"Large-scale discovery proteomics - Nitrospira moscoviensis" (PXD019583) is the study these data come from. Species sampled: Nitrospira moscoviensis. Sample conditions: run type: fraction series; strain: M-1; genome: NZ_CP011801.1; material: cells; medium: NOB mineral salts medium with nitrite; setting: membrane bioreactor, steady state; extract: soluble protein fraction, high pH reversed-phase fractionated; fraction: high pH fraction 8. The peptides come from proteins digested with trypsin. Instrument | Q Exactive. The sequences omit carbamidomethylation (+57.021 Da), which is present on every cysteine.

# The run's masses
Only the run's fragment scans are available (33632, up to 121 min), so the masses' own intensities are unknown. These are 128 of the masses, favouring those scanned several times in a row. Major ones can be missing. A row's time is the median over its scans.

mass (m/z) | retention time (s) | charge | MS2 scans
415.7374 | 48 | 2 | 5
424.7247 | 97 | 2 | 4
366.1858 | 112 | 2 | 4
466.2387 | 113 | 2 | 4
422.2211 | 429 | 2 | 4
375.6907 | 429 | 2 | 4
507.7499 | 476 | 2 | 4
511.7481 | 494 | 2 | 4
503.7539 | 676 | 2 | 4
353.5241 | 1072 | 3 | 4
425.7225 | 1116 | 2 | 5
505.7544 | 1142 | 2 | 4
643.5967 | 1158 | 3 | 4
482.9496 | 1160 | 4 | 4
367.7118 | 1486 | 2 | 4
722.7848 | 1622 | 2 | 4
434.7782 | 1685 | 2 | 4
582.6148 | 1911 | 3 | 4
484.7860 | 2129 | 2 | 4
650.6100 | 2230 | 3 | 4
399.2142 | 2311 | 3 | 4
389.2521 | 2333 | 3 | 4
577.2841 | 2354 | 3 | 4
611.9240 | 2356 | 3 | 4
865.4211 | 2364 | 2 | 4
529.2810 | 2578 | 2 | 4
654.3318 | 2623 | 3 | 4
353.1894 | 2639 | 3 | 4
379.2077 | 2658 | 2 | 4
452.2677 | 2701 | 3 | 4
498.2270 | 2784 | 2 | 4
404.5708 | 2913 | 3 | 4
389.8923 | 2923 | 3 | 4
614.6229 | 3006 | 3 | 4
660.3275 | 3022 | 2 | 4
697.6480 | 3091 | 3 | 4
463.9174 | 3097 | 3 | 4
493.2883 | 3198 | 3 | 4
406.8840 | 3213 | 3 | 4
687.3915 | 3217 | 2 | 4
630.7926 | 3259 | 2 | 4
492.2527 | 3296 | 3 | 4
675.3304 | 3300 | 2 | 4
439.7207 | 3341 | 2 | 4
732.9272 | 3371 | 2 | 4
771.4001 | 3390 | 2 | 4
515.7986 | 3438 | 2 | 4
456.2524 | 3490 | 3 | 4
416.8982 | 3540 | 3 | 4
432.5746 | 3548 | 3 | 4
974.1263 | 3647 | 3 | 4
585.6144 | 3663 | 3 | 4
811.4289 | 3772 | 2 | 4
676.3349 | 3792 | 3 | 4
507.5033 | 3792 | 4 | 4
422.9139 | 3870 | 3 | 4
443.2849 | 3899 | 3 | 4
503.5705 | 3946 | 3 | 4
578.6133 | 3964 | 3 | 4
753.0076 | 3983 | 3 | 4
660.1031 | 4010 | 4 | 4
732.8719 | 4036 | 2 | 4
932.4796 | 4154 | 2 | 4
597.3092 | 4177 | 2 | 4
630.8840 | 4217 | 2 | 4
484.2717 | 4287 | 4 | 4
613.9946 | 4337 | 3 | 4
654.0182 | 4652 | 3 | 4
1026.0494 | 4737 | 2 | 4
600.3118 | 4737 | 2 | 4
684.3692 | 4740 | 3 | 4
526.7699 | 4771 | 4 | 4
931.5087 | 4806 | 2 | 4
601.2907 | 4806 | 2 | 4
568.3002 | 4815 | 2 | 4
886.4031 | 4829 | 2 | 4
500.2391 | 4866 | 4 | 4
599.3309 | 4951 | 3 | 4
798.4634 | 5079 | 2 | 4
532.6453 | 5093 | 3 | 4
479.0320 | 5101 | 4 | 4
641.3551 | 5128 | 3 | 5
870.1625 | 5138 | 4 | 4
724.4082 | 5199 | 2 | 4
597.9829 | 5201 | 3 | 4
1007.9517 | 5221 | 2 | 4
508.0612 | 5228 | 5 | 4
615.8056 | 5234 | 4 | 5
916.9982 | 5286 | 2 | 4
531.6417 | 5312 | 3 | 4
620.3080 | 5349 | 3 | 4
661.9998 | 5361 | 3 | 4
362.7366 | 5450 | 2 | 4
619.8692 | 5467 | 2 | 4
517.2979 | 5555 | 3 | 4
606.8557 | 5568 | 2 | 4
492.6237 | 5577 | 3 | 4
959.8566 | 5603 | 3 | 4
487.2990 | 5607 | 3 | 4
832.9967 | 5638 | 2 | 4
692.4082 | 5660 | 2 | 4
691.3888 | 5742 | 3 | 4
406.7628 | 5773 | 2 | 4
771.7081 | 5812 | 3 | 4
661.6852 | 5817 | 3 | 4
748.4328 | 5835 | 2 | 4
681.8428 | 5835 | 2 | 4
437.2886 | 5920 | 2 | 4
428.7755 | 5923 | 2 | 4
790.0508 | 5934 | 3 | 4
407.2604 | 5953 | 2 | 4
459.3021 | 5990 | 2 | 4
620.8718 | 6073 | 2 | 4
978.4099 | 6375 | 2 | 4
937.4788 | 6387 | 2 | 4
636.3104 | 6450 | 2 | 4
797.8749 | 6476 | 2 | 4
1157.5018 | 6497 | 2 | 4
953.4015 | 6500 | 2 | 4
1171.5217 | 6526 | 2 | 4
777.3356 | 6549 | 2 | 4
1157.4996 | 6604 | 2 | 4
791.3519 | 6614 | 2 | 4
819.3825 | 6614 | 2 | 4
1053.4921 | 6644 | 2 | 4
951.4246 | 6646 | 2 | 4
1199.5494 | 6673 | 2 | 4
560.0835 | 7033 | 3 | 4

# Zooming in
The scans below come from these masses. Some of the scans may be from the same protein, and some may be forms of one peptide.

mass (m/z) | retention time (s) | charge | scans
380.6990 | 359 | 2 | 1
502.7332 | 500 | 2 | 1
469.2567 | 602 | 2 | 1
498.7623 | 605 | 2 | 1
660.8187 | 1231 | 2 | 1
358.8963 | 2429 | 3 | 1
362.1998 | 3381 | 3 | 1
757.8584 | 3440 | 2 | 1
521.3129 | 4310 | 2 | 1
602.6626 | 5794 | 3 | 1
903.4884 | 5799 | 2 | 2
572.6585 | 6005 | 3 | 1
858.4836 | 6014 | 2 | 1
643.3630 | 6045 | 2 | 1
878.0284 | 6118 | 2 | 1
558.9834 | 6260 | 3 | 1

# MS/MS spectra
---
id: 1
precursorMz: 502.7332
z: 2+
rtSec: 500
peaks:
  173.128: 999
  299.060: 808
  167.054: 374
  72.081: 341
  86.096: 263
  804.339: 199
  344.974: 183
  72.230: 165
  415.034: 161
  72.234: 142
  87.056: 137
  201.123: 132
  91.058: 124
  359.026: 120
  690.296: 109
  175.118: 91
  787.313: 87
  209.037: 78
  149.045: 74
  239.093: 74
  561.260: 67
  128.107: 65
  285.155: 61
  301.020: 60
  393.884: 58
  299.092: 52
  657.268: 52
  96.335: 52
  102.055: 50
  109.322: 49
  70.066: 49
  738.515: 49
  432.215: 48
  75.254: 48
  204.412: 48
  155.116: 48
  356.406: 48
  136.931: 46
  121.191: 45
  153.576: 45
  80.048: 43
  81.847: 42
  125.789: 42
Proposed sequence: SLNEEQER (very strong)
Protein: Type I restriction enzyme endonuclease subunit (NITMOv2_1464, A0A0K2GA96)
Fragment annotation: 86.096 imm. L/I | 87.056 imm. N | 102.055 imm. E | 173.128 a2 | 175.118 y1 | 201.123 b2 | 432.215 y3 | 561.260 y4 | 690.296 y5 | 787.313 y6-NH3 | 804.339 y6

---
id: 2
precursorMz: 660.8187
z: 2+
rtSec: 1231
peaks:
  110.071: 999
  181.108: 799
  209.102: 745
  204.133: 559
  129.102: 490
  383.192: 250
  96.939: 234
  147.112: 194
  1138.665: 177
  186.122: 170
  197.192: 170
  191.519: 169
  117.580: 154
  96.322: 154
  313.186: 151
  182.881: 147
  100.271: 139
Proposed sequence: HAYTQACATLGK (strong)
Protein: biotin--[biotin carboxyl-carrier protein] ligase (NITMOv2_2473, A0A0K2GD54)
Fragment annotation: 110.071 imm. H | 129.102 y1-H2O | 147.112 y1 | 181.108 a2 | 186.122 y2-H2O | 204.133 y2 | 209.102 b2

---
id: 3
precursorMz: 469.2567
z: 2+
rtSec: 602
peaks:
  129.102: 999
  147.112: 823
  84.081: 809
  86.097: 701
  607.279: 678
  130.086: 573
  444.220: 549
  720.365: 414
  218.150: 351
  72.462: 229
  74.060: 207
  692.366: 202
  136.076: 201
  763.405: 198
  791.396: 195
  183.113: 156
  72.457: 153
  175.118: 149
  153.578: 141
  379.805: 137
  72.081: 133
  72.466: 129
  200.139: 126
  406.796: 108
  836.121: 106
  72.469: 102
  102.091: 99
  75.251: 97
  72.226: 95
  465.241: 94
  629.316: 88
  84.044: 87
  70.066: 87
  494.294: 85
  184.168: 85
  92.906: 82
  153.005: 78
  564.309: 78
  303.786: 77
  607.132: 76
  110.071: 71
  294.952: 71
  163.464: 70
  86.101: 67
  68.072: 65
Proposed sequence: TRADYLAK (very strong)
Protein: Type I restriction enzyme endonuclease subunit (NITMOv2_1464, A0A0K2GA96)
Fragment annotation: 74.060 a1 | 84.081 imm. K-NH3 | 86.097 imm. L/I | 129.102 y1-H2O | 130.086 y1-NH3 | 136.076 imm. Y | 147.112 y1 | 200.139 y2-H2O | 218.150 y2 | 444.220 b4 | 494.294 y4 | 607.279 b5 | 692.366 a6 | 720.365 b6 | 763.405 a7 | 791.396 b7

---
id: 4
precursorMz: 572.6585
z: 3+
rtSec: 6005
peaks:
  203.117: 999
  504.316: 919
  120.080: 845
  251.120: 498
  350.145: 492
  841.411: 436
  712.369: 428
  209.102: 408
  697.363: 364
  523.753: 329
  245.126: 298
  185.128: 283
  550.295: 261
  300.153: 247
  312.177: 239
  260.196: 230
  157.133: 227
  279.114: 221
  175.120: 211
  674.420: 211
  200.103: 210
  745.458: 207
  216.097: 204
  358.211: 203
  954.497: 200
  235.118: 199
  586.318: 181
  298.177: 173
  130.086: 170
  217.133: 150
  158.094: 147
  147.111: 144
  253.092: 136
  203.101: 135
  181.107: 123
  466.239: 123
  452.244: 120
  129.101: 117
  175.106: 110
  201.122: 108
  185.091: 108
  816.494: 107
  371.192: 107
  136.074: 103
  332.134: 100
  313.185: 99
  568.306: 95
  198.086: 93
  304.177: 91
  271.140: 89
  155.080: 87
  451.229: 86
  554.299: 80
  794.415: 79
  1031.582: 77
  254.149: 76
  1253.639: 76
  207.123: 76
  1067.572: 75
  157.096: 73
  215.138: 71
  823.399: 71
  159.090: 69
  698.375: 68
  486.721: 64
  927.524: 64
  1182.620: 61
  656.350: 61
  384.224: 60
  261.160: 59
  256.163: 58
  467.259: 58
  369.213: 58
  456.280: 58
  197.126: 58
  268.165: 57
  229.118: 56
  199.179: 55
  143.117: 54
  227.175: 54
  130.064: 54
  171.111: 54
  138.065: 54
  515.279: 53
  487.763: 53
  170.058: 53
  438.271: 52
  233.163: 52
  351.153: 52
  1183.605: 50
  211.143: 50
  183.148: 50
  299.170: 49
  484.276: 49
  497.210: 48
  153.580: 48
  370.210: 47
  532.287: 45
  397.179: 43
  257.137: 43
Proposed sequence: TTLAQAVSQAAGIPFLK (very strong)
Protein: Shikimate kinase (NITMOv2_3438, A0A0K2GFU0)
Fragment annotation: 120.080 imm. F | 129.101 y1-H2O | 130.086 y1-NH3 | 147.111 y1 | 175.106 a2 | 185.091 b2-H2O | 200.103 int(AAG) | 203.101 b2 | 260.196 y2 | 268.165 int(GIP) | 271.140 int(AQA) | 298.177 b3-H2O | 299.170 int(QAV) | 313.185 int(LAQ) | 358.211 int(IPF) | 369.213 b4-H2O | 370.210 int(AQAV) | 384.224 int(LAQA) | 504.316 y4 | 515.279 b5 | 568.306 b6-H2O | 586.318 b6 | 674.420 y6 | 745.458 y7 | 816.494 y8 | 927.524 y9-NH3 | 1031.582 y10
Further peaks fit a co-eluting peptide: FMALADLLEGTLEHR [z=3] - 175.120 y1 | 279.114 b2 | 312.177 y2 | 554.299 y4 | 712.369 y6 | 841.411 y7 | 954.497 y8 | 1067.572 y9 | 1253.639 y11

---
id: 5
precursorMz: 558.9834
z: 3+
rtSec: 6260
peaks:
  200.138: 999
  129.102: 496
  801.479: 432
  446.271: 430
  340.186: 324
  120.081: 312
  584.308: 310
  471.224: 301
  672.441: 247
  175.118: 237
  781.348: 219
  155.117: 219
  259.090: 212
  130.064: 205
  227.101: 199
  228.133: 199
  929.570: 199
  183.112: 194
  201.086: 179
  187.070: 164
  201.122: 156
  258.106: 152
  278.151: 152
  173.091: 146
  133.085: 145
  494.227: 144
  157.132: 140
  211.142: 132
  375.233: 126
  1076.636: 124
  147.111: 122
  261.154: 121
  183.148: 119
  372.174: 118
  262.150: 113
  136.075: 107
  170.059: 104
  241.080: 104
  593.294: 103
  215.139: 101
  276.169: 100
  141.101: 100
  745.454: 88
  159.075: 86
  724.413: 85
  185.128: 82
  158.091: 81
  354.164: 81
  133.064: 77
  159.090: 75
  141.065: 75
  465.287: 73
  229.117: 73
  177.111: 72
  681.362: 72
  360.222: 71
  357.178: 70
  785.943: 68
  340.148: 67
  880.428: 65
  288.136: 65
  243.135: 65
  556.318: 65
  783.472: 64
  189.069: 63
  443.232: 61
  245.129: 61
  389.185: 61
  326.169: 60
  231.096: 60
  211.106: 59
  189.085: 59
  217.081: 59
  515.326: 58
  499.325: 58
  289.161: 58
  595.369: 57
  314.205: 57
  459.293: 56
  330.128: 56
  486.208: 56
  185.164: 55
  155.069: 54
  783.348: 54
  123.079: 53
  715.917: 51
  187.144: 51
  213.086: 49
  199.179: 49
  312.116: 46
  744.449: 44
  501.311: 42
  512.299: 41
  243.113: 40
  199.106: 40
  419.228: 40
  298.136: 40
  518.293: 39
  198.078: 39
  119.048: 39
Proposed sequence: NIEELFKELLALSR (very strong)
Protein: Type I restriction enzyme endonuclease subunit (NITMOv2_1464, A0A0K2GA96)
Fragment annotation: 120.081 imm. F | 158.091 y1-NH3 | 175.118 y1 | 200.138 a2 | 211.106 b2-NH3 | 228.133 b2 | 245.129 y2-NH3 | 262.150 y2 | 340.148 b3-NH3 | 354.164 int(IEE-H2O) | 357.178 b3 | 372.174 int(IEE) | 375.233 y3 | 446.271 y4 | 465.287 y8²⁺ | 518.293 int(ELFK) | 595.369 y10²⁺ | 672.441 y6 | 724.413 y12²⁺ | 783.472 y7-H2O | 801.479 y7 | 929.570 y8 | 1076.636 y9

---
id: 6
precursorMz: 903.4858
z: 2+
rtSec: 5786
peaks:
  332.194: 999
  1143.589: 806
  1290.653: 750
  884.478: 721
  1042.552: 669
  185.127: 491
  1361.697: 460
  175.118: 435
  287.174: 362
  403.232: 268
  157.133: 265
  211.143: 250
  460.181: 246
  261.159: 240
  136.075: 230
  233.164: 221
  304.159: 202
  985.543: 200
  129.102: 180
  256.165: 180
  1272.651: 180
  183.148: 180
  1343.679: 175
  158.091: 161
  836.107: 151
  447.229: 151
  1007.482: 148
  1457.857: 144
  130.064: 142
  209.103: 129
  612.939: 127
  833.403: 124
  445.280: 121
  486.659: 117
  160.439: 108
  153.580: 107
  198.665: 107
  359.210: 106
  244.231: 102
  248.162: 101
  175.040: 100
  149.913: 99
Proposed sequence: ALFLAFTGTPLIAGEER (very strong)
Protein: Type I restriction enzyme endonuclease subunit (NITMOv2_1464, A0A0K2GA96)
Fragment annotation: 157.133 a2 | 158.091 y1-NH3 | 175.118 y1 | 183.148 int(PL-CO) | 185.127 b2 | 211.143 int(PL) | 233.164 int(LF-CO) | 261.159 int(LF) | 304.159 y2 | 332.194 b3 | 445.280 b4 | 884.478 y8 | 1042.552 y10 | 1143.589 y11 | 1272.651 y12-H2O | 1290.653 y12 | 1343.679 y13-H2O | 1361.697 y13

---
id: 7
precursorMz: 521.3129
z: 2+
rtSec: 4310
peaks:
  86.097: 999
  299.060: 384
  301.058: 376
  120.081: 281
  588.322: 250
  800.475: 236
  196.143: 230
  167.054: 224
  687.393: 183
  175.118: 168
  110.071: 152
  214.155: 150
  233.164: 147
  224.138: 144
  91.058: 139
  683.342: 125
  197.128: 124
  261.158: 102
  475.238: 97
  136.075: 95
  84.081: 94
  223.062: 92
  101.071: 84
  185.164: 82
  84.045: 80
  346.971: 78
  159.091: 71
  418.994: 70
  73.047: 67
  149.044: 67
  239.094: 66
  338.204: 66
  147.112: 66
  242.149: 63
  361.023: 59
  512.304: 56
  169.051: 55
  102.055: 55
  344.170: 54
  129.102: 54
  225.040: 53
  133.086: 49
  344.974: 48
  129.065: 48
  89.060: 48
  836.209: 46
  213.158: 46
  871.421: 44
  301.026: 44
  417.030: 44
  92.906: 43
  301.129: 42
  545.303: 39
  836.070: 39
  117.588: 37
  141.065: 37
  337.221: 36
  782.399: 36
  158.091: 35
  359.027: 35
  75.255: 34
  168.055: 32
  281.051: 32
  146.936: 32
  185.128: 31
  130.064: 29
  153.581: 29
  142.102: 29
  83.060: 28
Proposed sequence: QLLVLNWR (very strong)
Protein: Type I restriction enzyme endonuclease subunit (NITMOv2_1464, A0A0K2GA96)
Fragment annotation: 84.045 imm. Q-NH3 | 86.097 imm. L/I | 101.071 a1 | 158.091 y1-NH3 | 159.091 imm. W | 175.118 y1 | 214.155 a2 | 224.138 b2-H2O | 242.149 b2 | 337.221 b3-H2O | 338.204 b3-NH3 | 344.170 y2-NH3 | 475.238 y3 | 512.304 p-H2O²⁺ | 588.322 y4 | 687.393 y5 | 800.475 y6

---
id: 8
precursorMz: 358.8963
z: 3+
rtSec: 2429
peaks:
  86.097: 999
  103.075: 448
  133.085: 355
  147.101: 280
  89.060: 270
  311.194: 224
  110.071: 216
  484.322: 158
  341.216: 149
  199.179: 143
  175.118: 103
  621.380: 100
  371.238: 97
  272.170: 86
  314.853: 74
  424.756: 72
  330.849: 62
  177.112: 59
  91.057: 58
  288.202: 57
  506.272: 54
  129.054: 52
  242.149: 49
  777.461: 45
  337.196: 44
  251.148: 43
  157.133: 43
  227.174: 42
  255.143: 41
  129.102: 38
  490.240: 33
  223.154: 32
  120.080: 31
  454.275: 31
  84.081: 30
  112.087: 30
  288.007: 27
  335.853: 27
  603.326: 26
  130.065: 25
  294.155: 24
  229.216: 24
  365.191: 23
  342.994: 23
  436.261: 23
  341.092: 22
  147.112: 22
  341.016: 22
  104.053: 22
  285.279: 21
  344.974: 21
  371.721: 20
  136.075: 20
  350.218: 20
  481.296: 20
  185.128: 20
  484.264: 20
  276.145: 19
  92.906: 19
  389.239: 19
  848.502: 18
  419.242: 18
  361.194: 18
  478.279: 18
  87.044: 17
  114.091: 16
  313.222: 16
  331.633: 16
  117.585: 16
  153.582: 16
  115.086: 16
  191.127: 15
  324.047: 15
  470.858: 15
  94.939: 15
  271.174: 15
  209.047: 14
Proposed sequence: ILAGVHLVPR (very strong)
Protein: Shikimate kinase (NITMOv2_3438, A0A0K2GFU0)
Fragment annotation: 86.097 imm. L/I | 110.071 imm. H | 112.087 imm. R-NH3 | 157.133 int(LA-CO) | 175.118 y1 | 185.128 int(LA) | 199.179 a2 | 223.154 int(HL-CO) | 227.174 b2 | 242.149 int(LAG) | 251.148 int(HL) | 255.143 y2-NH3 | 272.170 y2 | 294.155 int(GVH) | 311.194 y5²⁺ | 341.216 int(LAGV) | 350.218 int(VHL) | 365.191 int(AGVH) | 371.238 y3 | 389.239 y7²⁺ | 424.756 y8²⁺ | 481.296 y9²⁺ | 484.322 y4 | 621.380 y5 | 848.502 y8

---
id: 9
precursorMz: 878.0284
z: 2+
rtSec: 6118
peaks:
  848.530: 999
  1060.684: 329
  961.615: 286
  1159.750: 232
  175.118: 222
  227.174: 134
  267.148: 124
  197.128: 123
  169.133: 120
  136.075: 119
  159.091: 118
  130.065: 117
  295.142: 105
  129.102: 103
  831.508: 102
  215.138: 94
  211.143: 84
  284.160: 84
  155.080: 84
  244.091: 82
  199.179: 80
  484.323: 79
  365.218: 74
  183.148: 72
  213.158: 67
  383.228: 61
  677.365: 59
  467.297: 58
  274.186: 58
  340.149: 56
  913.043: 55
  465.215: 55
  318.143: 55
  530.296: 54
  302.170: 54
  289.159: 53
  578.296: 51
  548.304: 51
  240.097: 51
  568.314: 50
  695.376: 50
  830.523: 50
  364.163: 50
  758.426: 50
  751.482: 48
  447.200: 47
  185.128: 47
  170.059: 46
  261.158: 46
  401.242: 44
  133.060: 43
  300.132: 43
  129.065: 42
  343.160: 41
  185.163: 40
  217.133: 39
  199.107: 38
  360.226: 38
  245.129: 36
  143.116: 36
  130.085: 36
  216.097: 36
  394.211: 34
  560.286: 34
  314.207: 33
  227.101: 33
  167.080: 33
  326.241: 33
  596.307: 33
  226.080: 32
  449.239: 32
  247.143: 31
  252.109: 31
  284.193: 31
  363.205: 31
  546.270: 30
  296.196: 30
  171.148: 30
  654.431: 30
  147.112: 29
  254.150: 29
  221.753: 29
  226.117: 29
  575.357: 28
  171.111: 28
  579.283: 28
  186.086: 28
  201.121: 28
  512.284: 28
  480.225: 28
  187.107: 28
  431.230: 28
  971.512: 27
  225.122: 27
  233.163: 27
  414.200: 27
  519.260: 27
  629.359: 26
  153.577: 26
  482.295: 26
Proposed sequence: FFSTLVVIPPGIPLVR (very strong)
Protein: Shikimate kinase (NITMOv2_3438, A0A0K2GFU0)
Fragment annotation: 143.116 int(GI-CO) | 155.080 int(PG) | 171.111 int(GI) | 175.118 y1 | 183.148 int(IP-CO) | 185.163 int(LV-CO) | 197.128 int(TL-H2O) | 211.143 int(IP) | 213.158 int(LV) | 215.138 int(TL) | 267.148 a2 | 274.186 y2 | 284.160 int(STL-H2O) | 295.142 b2 | 296.196 int(TLV-H2O) | 302.170 int(STL) | 314.207 int(TLV) | 364.163 b3-H2O | 365.218 int(IPPG) | 449.239 int(FSTL) | 465.215 b4-H2O | 467.297 y4-NH3 | 484.323 y4 | 568.314 a5 | 575.357 int(PPGIPL) | 578.296 b5-H2O | 596.307 b5 | 654.431 y6 | 677.365 b6-H2O | 695.376 b6 | 751.482 y7 | 831.508 y8-NH3 | 848.530 y8 | 961.615 y9 | 1060.684 y10 | 1159.750 y11

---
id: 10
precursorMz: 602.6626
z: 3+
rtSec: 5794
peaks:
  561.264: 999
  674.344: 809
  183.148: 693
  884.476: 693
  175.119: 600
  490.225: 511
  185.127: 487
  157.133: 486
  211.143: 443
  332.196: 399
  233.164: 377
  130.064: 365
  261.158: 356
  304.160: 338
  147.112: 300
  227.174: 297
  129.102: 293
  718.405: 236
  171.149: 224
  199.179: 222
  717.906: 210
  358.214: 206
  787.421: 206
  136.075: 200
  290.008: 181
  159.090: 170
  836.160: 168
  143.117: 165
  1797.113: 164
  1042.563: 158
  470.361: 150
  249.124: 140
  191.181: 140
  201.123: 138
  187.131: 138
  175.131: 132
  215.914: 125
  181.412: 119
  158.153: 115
Same neutral mass as scan 6, at another charge and at about the same time. Shared peaks include scan 6's b2, b3, y1, y2, y8 and y10.
Proposed sequence: ALFLAFTGTPLIAGEER (very strong)
Protein: Type I restriction enzyme endonuclease subunit (NITMOv2_1464, A0A0K2GA96)
Fragment annotation: 157.133 a2 | 175.119 y1 | 183.148 int(PL-CO) | 185.127 b2 | 199.179 int(LI-CO) | 211.143 int(PL) | 227.174 int(LI) | 233.164 int(LF-CO) | 249.124 int(FT) | 261.158 int(LF) | 304.160 y2 | 332.196 b3 | 490.225 y4 | 561.264 y5 | 674.344 y6 | 787.421 y7 | 884.476 y8 | 1042.563 y10

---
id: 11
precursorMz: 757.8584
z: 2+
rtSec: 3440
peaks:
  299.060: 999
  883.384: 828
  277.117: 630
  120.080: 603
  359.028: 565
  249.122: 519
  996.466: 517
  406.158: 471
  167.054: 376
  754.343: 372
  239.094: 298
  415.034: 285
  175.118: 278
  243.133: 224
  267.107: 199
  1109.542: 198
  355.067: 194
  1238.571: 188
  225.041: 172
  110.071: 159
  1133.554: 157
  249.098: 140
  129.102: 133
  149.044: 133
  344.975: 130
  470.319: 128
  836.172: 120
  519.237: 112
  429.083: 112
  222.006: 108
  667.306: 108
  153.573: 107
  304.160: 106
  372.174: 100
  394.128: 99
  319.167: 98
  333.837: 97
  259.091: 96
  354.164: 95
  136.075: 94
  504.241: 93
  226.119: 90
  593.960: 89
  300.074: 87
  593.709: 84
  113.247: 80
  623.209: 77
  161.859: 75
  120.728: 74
Proposed sequence: FEELIESYNAGSR (very strong)
Protein: Type I restriction enzyme endonuclease subunit (NITMOv2_1464, A0A0K2GA96)
Fragment annotation: 120.080 imm. F | 136.075 imm. Y | 175.118 y1 | 243.133 int(EL) | 249.122 a2 | 259.091 int(EE) | 277.117 b2 | 319.167 y3 | 354.164 int(EEL-H2O) | 372.174 int(EEL) | 406.158 b3 | 504.241 y5 | 519.237 b4 | 667.306 y6 | 754.343 y7 | 883.384 y8 | 996.466 y9 | 1109.542 y10 | 1238.571 y11

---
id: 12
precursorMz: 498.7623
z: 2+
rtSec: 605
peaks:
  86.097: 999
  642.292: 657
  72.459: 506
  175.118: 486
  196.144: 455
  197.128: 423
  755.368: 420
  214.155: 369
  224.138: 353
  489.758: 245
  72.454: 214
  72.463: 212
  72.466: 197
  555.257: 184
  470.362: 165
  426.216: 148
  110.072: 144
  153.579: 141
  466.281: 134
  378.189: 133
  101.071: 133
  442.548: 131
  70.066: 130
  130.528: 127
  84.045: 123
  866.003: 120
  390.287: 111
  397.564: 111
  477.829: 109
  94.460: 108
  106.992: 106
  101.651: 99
Proposed sequence: QLLSENHR (very strong)
Protein: Type I restriction enzyme endonuclease subunit (NITMOv2_1464, A0A0K2GA96)
Fragment annotation: 84.045 imm. E-H2O | 86.097 imm. L/I | 101.071 a1 | 110.072 imm. H | 175.118 y1 | 214.155 a2 | 224.138 b2-H2O | 378.189 y6²⁺ | 426.216 y3 | 489.758 p-H2O²⁺ | 555.257 y4 | 642.292 y5 | 755.368 y6

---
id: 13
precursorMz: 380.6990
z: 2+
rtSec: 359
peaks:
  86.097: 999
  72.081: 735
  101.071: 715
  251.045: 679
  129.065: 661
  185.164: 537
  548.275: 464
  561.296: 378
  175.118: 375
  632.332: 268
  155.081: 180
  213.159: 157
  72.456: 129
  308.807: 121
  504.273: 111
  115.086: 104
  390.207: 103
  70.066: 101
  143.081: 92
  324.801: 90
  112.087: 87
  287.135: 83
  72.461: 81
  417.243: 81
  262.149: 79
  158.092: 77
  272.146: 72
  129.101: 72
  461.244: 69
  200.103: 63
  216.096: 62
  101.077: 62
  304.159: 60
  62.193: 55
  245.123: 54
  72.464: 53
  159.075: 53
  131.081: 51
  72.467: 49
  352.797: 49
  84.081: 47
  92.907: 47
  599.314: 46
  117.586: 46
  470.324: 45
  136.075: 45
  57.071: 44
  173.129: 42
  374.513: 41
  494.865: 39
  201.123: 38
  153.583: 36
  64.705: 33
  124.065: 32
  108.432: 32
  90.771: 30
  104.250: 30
Proposed sequence: GAAGSLER (very strong)
Protein: Type I restriction enzyme endonuclease subunit (NITMOv2_1464, A0A0K2GA96)
Fragment annotation: 86.097 imm. L/I | 101.071 a2 | 112.087 imm. R-NH3 | 115.086 int(AA-CO) | 129.065 b2 | 143.081 int(AA) | 158.092 y1-NH3 | 173.129 int(SL-CO) | 175.118 y1 | 200.103 b3 | 201.123 int(SL) | 216.096 int(AGS) | 272.146 y5-H2O²⁺ | 287.135 y2-NH3 | 304.159 y2 | 417.243 y3 | 504.273 y4 | 561.296 y5 | 632.332 y6

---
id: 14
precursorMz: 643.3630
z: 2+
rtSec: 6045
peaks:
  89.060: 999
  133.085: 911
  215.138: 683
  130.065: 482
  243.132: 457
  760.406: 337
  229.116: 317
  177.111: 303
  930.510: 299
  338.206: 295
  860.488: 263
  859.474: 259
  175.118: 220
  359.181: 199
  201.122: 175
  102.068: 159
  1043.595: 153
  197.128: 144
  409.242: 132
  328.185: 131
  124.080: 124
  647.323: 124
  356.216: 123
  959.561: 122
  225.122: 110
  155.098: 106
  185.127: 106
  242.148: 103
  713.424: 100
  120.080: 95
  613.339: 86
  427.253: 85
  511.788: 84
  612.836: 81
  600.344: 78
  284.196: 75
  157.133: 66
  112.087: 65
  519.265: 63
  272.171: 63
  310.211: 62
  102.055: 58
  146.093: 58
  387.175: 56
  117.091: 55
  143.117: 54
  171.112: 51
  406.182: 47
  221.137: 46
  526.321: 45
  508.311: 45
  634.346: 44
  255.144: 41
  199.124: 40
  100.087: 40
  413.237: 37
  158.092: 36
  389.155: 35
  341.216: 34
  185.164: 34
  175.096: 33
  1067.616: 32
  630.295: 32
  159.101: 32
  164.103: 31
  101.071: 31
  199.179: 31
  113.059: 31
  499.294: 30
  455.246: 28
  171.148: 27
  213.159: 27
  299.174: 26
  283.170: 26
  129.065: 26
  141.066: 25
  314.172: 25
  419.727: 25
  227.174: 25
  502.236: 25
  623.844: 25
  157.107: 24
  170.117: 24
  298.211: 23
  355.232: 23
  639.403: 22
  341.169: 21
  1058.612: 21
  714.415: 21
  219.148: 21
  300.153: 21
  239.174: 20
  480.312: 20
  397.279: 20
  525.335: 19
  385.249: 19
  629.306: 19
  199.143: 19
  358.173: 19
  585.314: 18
Proposed sequence: EILAAAVAVWSR (strong) / EILAAAVVAWSR (very weak)
The order of two neighbouring residues is in doubt.
Protein: Shikimate kinase (NITMOv2_3438, A0A0K2GFU0)
Fragment annotation, assuming the first: 102.055 a1 | 112.087 imm. R-NH3 | 157.107 y1-H2O | 158.092 y1-NH3 | 175.118 y1 | 215.138 a2 | 225.122 b2-H2O | 242.148 int(AAV) | 243.132 b2 | 298.211 int(ILA) | 338.206 b3-H2O | 341.216 int(AVAV) | 356.216 b3 | 409.242 b4-H2O | 427.253 b4 | 859.474 y8 | 930.510 y9 | 1043.595 y10
Further peaks fit a co-eluting peptide: DLVVFLTNLPR [z=2] - 229.116 b2 | 272.171 y2 | 328.185 b3 | 499.294 y4 | 600.344 y5 | 713.424 y6 | 959.561 y8

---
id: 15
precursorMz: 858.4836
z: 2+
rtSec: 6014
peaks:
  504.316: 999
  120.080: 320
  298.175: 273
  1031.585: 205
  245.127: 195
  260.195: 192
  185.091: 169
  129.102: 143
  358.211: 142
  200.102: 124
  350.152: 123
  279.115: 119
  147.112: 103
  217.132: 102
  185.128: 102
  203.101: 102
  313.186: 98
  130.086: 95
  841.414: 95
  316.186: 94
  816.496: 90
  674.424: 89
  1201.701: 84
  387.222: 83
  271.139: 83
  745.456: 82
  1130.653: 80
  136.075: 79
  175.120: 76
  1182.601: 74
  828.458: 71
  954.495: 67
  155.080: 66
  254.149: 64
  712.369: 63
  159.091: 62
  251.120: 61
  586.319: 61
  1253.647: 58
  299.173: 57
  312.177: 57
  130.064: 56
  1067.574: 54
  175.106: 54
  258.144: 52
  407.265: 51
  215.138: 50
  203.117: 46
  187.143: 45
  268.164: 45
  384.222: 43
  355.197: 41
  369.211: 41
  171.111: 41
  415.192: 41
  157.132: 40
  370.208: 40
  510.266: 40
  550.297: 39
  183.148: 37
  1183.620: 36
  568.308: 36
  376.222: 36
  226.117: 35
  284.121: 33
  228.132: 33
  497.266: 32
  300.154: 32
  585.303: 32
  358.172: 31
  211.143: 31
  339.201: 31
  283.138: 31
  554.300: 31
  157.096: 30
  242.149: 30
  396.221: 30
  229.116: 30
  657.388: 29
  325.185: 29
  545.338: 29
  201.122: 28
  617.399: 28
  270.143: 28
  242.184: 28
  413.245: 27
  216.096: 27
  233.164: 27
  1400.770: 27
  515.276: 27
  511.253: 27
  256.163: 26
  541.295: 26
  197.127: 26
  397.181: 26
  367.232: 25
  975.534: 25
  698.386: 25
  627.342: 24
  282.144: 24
The same neutral mass as scan 4, in a different charge state and at about the same time. Recurring here: scan 4's b6, y1, y2, y4, y6, y7, y8 and y10.
Proposed sequence: TTLAQAVSQAAGIPFLK (very strong)
Protein: Shikimate kinase (NITMOv2_3438, A0A0K2GFU0)
Fragment annotation: 120.080 imm. F | 129.102 y1-H2O | 130.086 y1-NH3 | 147.112 y1 | 157.132 int(LA-CO) | 171.111 int(AV) | 175.106 a2 | 183.148 int(IP-CO) | 185.091 b2-H2O | 185.128 int(LA) | 187.143 int(TL-CO) | 197.127 int(TL-H2O) | 200.102 int(AQ) | 203.101 b2 | 211.143 int(IP) | 215.138 int(TL) | 216.096 int(SQ) | 217.132 int(PF-CO) | 242.149 int(AGI) | 242.184 y2-H2O | 245.127 int(PF) | 258.144 int(AVS) | 260.195 y2 | 268.164 int(GIP) | 271.139 int(AQA) | 298.175 b3-H2O | 313.186 int(LAQ) | 316.186 b3 | 339.201 int(AGIP) | 358.172 int(SQAA) | 358.211 int(IPF) | 369.211 b4-H2O | 370.208 int(AQAV) | 384.222 int(LAQA) | 387.222 b4 | 407.265 y3 | 497.266 b5-H2O | 504.316 y4 | 515.276 b5 | 568.308 b6-H2O | 586.319 b6 | 617.399 y5 | 657.388 y6-NH3 | 674.424 y6 | 745.456 y7 | 816.496 y8 | 954.495 b10-NH3 | 1031.585 y10 | 1130.653 y11 | 1201.701 y12 | 1400.770 y14

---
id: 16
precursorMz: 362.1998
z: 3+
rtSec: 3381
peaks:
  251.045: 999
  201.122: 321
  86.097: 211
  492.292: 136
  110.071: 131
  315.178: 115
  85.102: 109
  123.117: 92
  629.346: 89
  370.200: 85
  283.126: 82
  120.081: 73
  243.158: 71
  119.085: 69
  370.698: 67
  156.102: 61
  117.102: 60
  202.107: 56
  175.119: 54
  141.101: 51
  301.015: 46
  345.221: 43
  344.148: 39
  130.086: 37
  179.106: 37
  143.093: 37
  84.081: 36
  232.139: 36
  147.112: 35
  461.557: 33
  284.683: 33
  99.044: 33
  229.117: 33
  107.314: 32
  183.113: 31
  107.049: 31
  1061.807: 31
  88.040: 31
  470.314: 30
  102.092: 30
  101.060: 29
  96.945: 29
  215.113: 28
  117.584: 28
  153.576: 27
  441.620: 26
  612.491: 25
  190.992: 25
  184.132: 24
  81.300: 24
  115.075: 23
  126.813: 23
Proposed sequence: DIVQHFLGR (very strong)
Protein: Type I restriction enzyme endonuclease subunit (NITMOv2_1464, A0A0K2GA96)
Fragment annotation: 86.097 imm. L/I | 88.040 a1 | 110.071 imm. H | 120.081 imm. F | 175.119 y1 | 201.122 a2 | 215.113 y2-NH3 | 229.117 b2 | 232.139 y2 | 315.178 y5²⁺ | 345.221 y3 | 370.698 y6-NH3²⁺ | 492.292 y4 | 629.346 y5

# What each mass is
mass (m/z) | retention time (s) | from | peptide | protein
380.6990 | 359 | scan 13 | GAAGSLER | Type I restriction enzyme endonuclease subunit (A0A0K2GA96)
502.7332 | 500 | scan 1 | SLNEEQER | Type I restriction enzyme endonuclease subunit (A0A0K2GA96)
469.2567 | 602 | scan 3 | TRADYLAK | Type I restriction enzyme endonuclease subunit (A0A0K2GA96)
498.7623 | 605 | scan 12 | QLLSENHR | Type I restriction enzyme endonuclease subunit (A0A0K2GA96)
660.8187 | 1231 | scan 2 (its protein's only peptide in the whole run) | HAYTQACATLGK | biotin--[biotin carboxyl-carrier protein] ligase (A0A0K2GD54) (rests on one peptide)
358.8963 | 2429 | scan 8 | ILAGVHLVPR | Shikimate kinase (A0A0K2GFU0)
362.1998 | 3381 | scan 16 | DIVQHFLGR | Type I restriction enzyme endonuclease subunit (A0A0K2GA96)
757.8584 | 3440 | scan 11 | FEELIESYNAGSR | Type I restriction enzyme endonuclease subunit (A0A0K2GA96)
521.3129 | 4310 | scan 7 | QLLVLNWR | Type I restriction enzyme endonuclease subunit (A0A0K2GA96)
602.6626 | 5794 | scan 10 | ALFLAFTGTPLIAGEER | Type I restriction enzyme endonuclease subunit (A0A0K2GA96)
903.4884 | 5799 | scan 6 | ALFLAFTGTPLIAGEER | Type I restriction enzyme endonuclease subunit (A0A0K2GA96)
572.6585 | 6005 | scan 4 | TTLAQAVSQAAGIPFLK | Shikimate kinase (A0A0K2GFU0)
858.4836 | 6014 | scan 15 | TTLAQAVSQAAGIPFLK | Shikimate kinase (A0A0K2GFU0)
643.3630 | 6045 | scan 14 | EILAAAVAVWSR | Shikimate kinase (A0A0K2GFU0)
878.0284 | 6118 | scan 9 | FFSTLVVIPPGIPLVR | Shikimate kinase (A0A0K2GFU0)
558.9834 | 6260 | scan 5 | NIEELFKELLALSR | Type I restriction enzyme endonuclease subunit (A0A0K2GA96)

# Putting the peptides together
- Scans 1, 3, 5, 6, 7, 10, 11, 12, 13 and 16: 9 peptides of Type I restriction enzyme endonuclease subunit (NITMOv2_1464, A0A0K2GA96). These scans cover residues 366-373, 420-436, 522-530, 755-762, 907-949 and 994-1001 of its 1060 residues.
- Scans 4, 8, 9, 14 and 15: 4 peptides of Shikimate kinase (NITMOv2_3438, A0A0K2GFU0). These scans cover residues 20-36, 65-76, 122-137 and 165-174 of its 195 residues.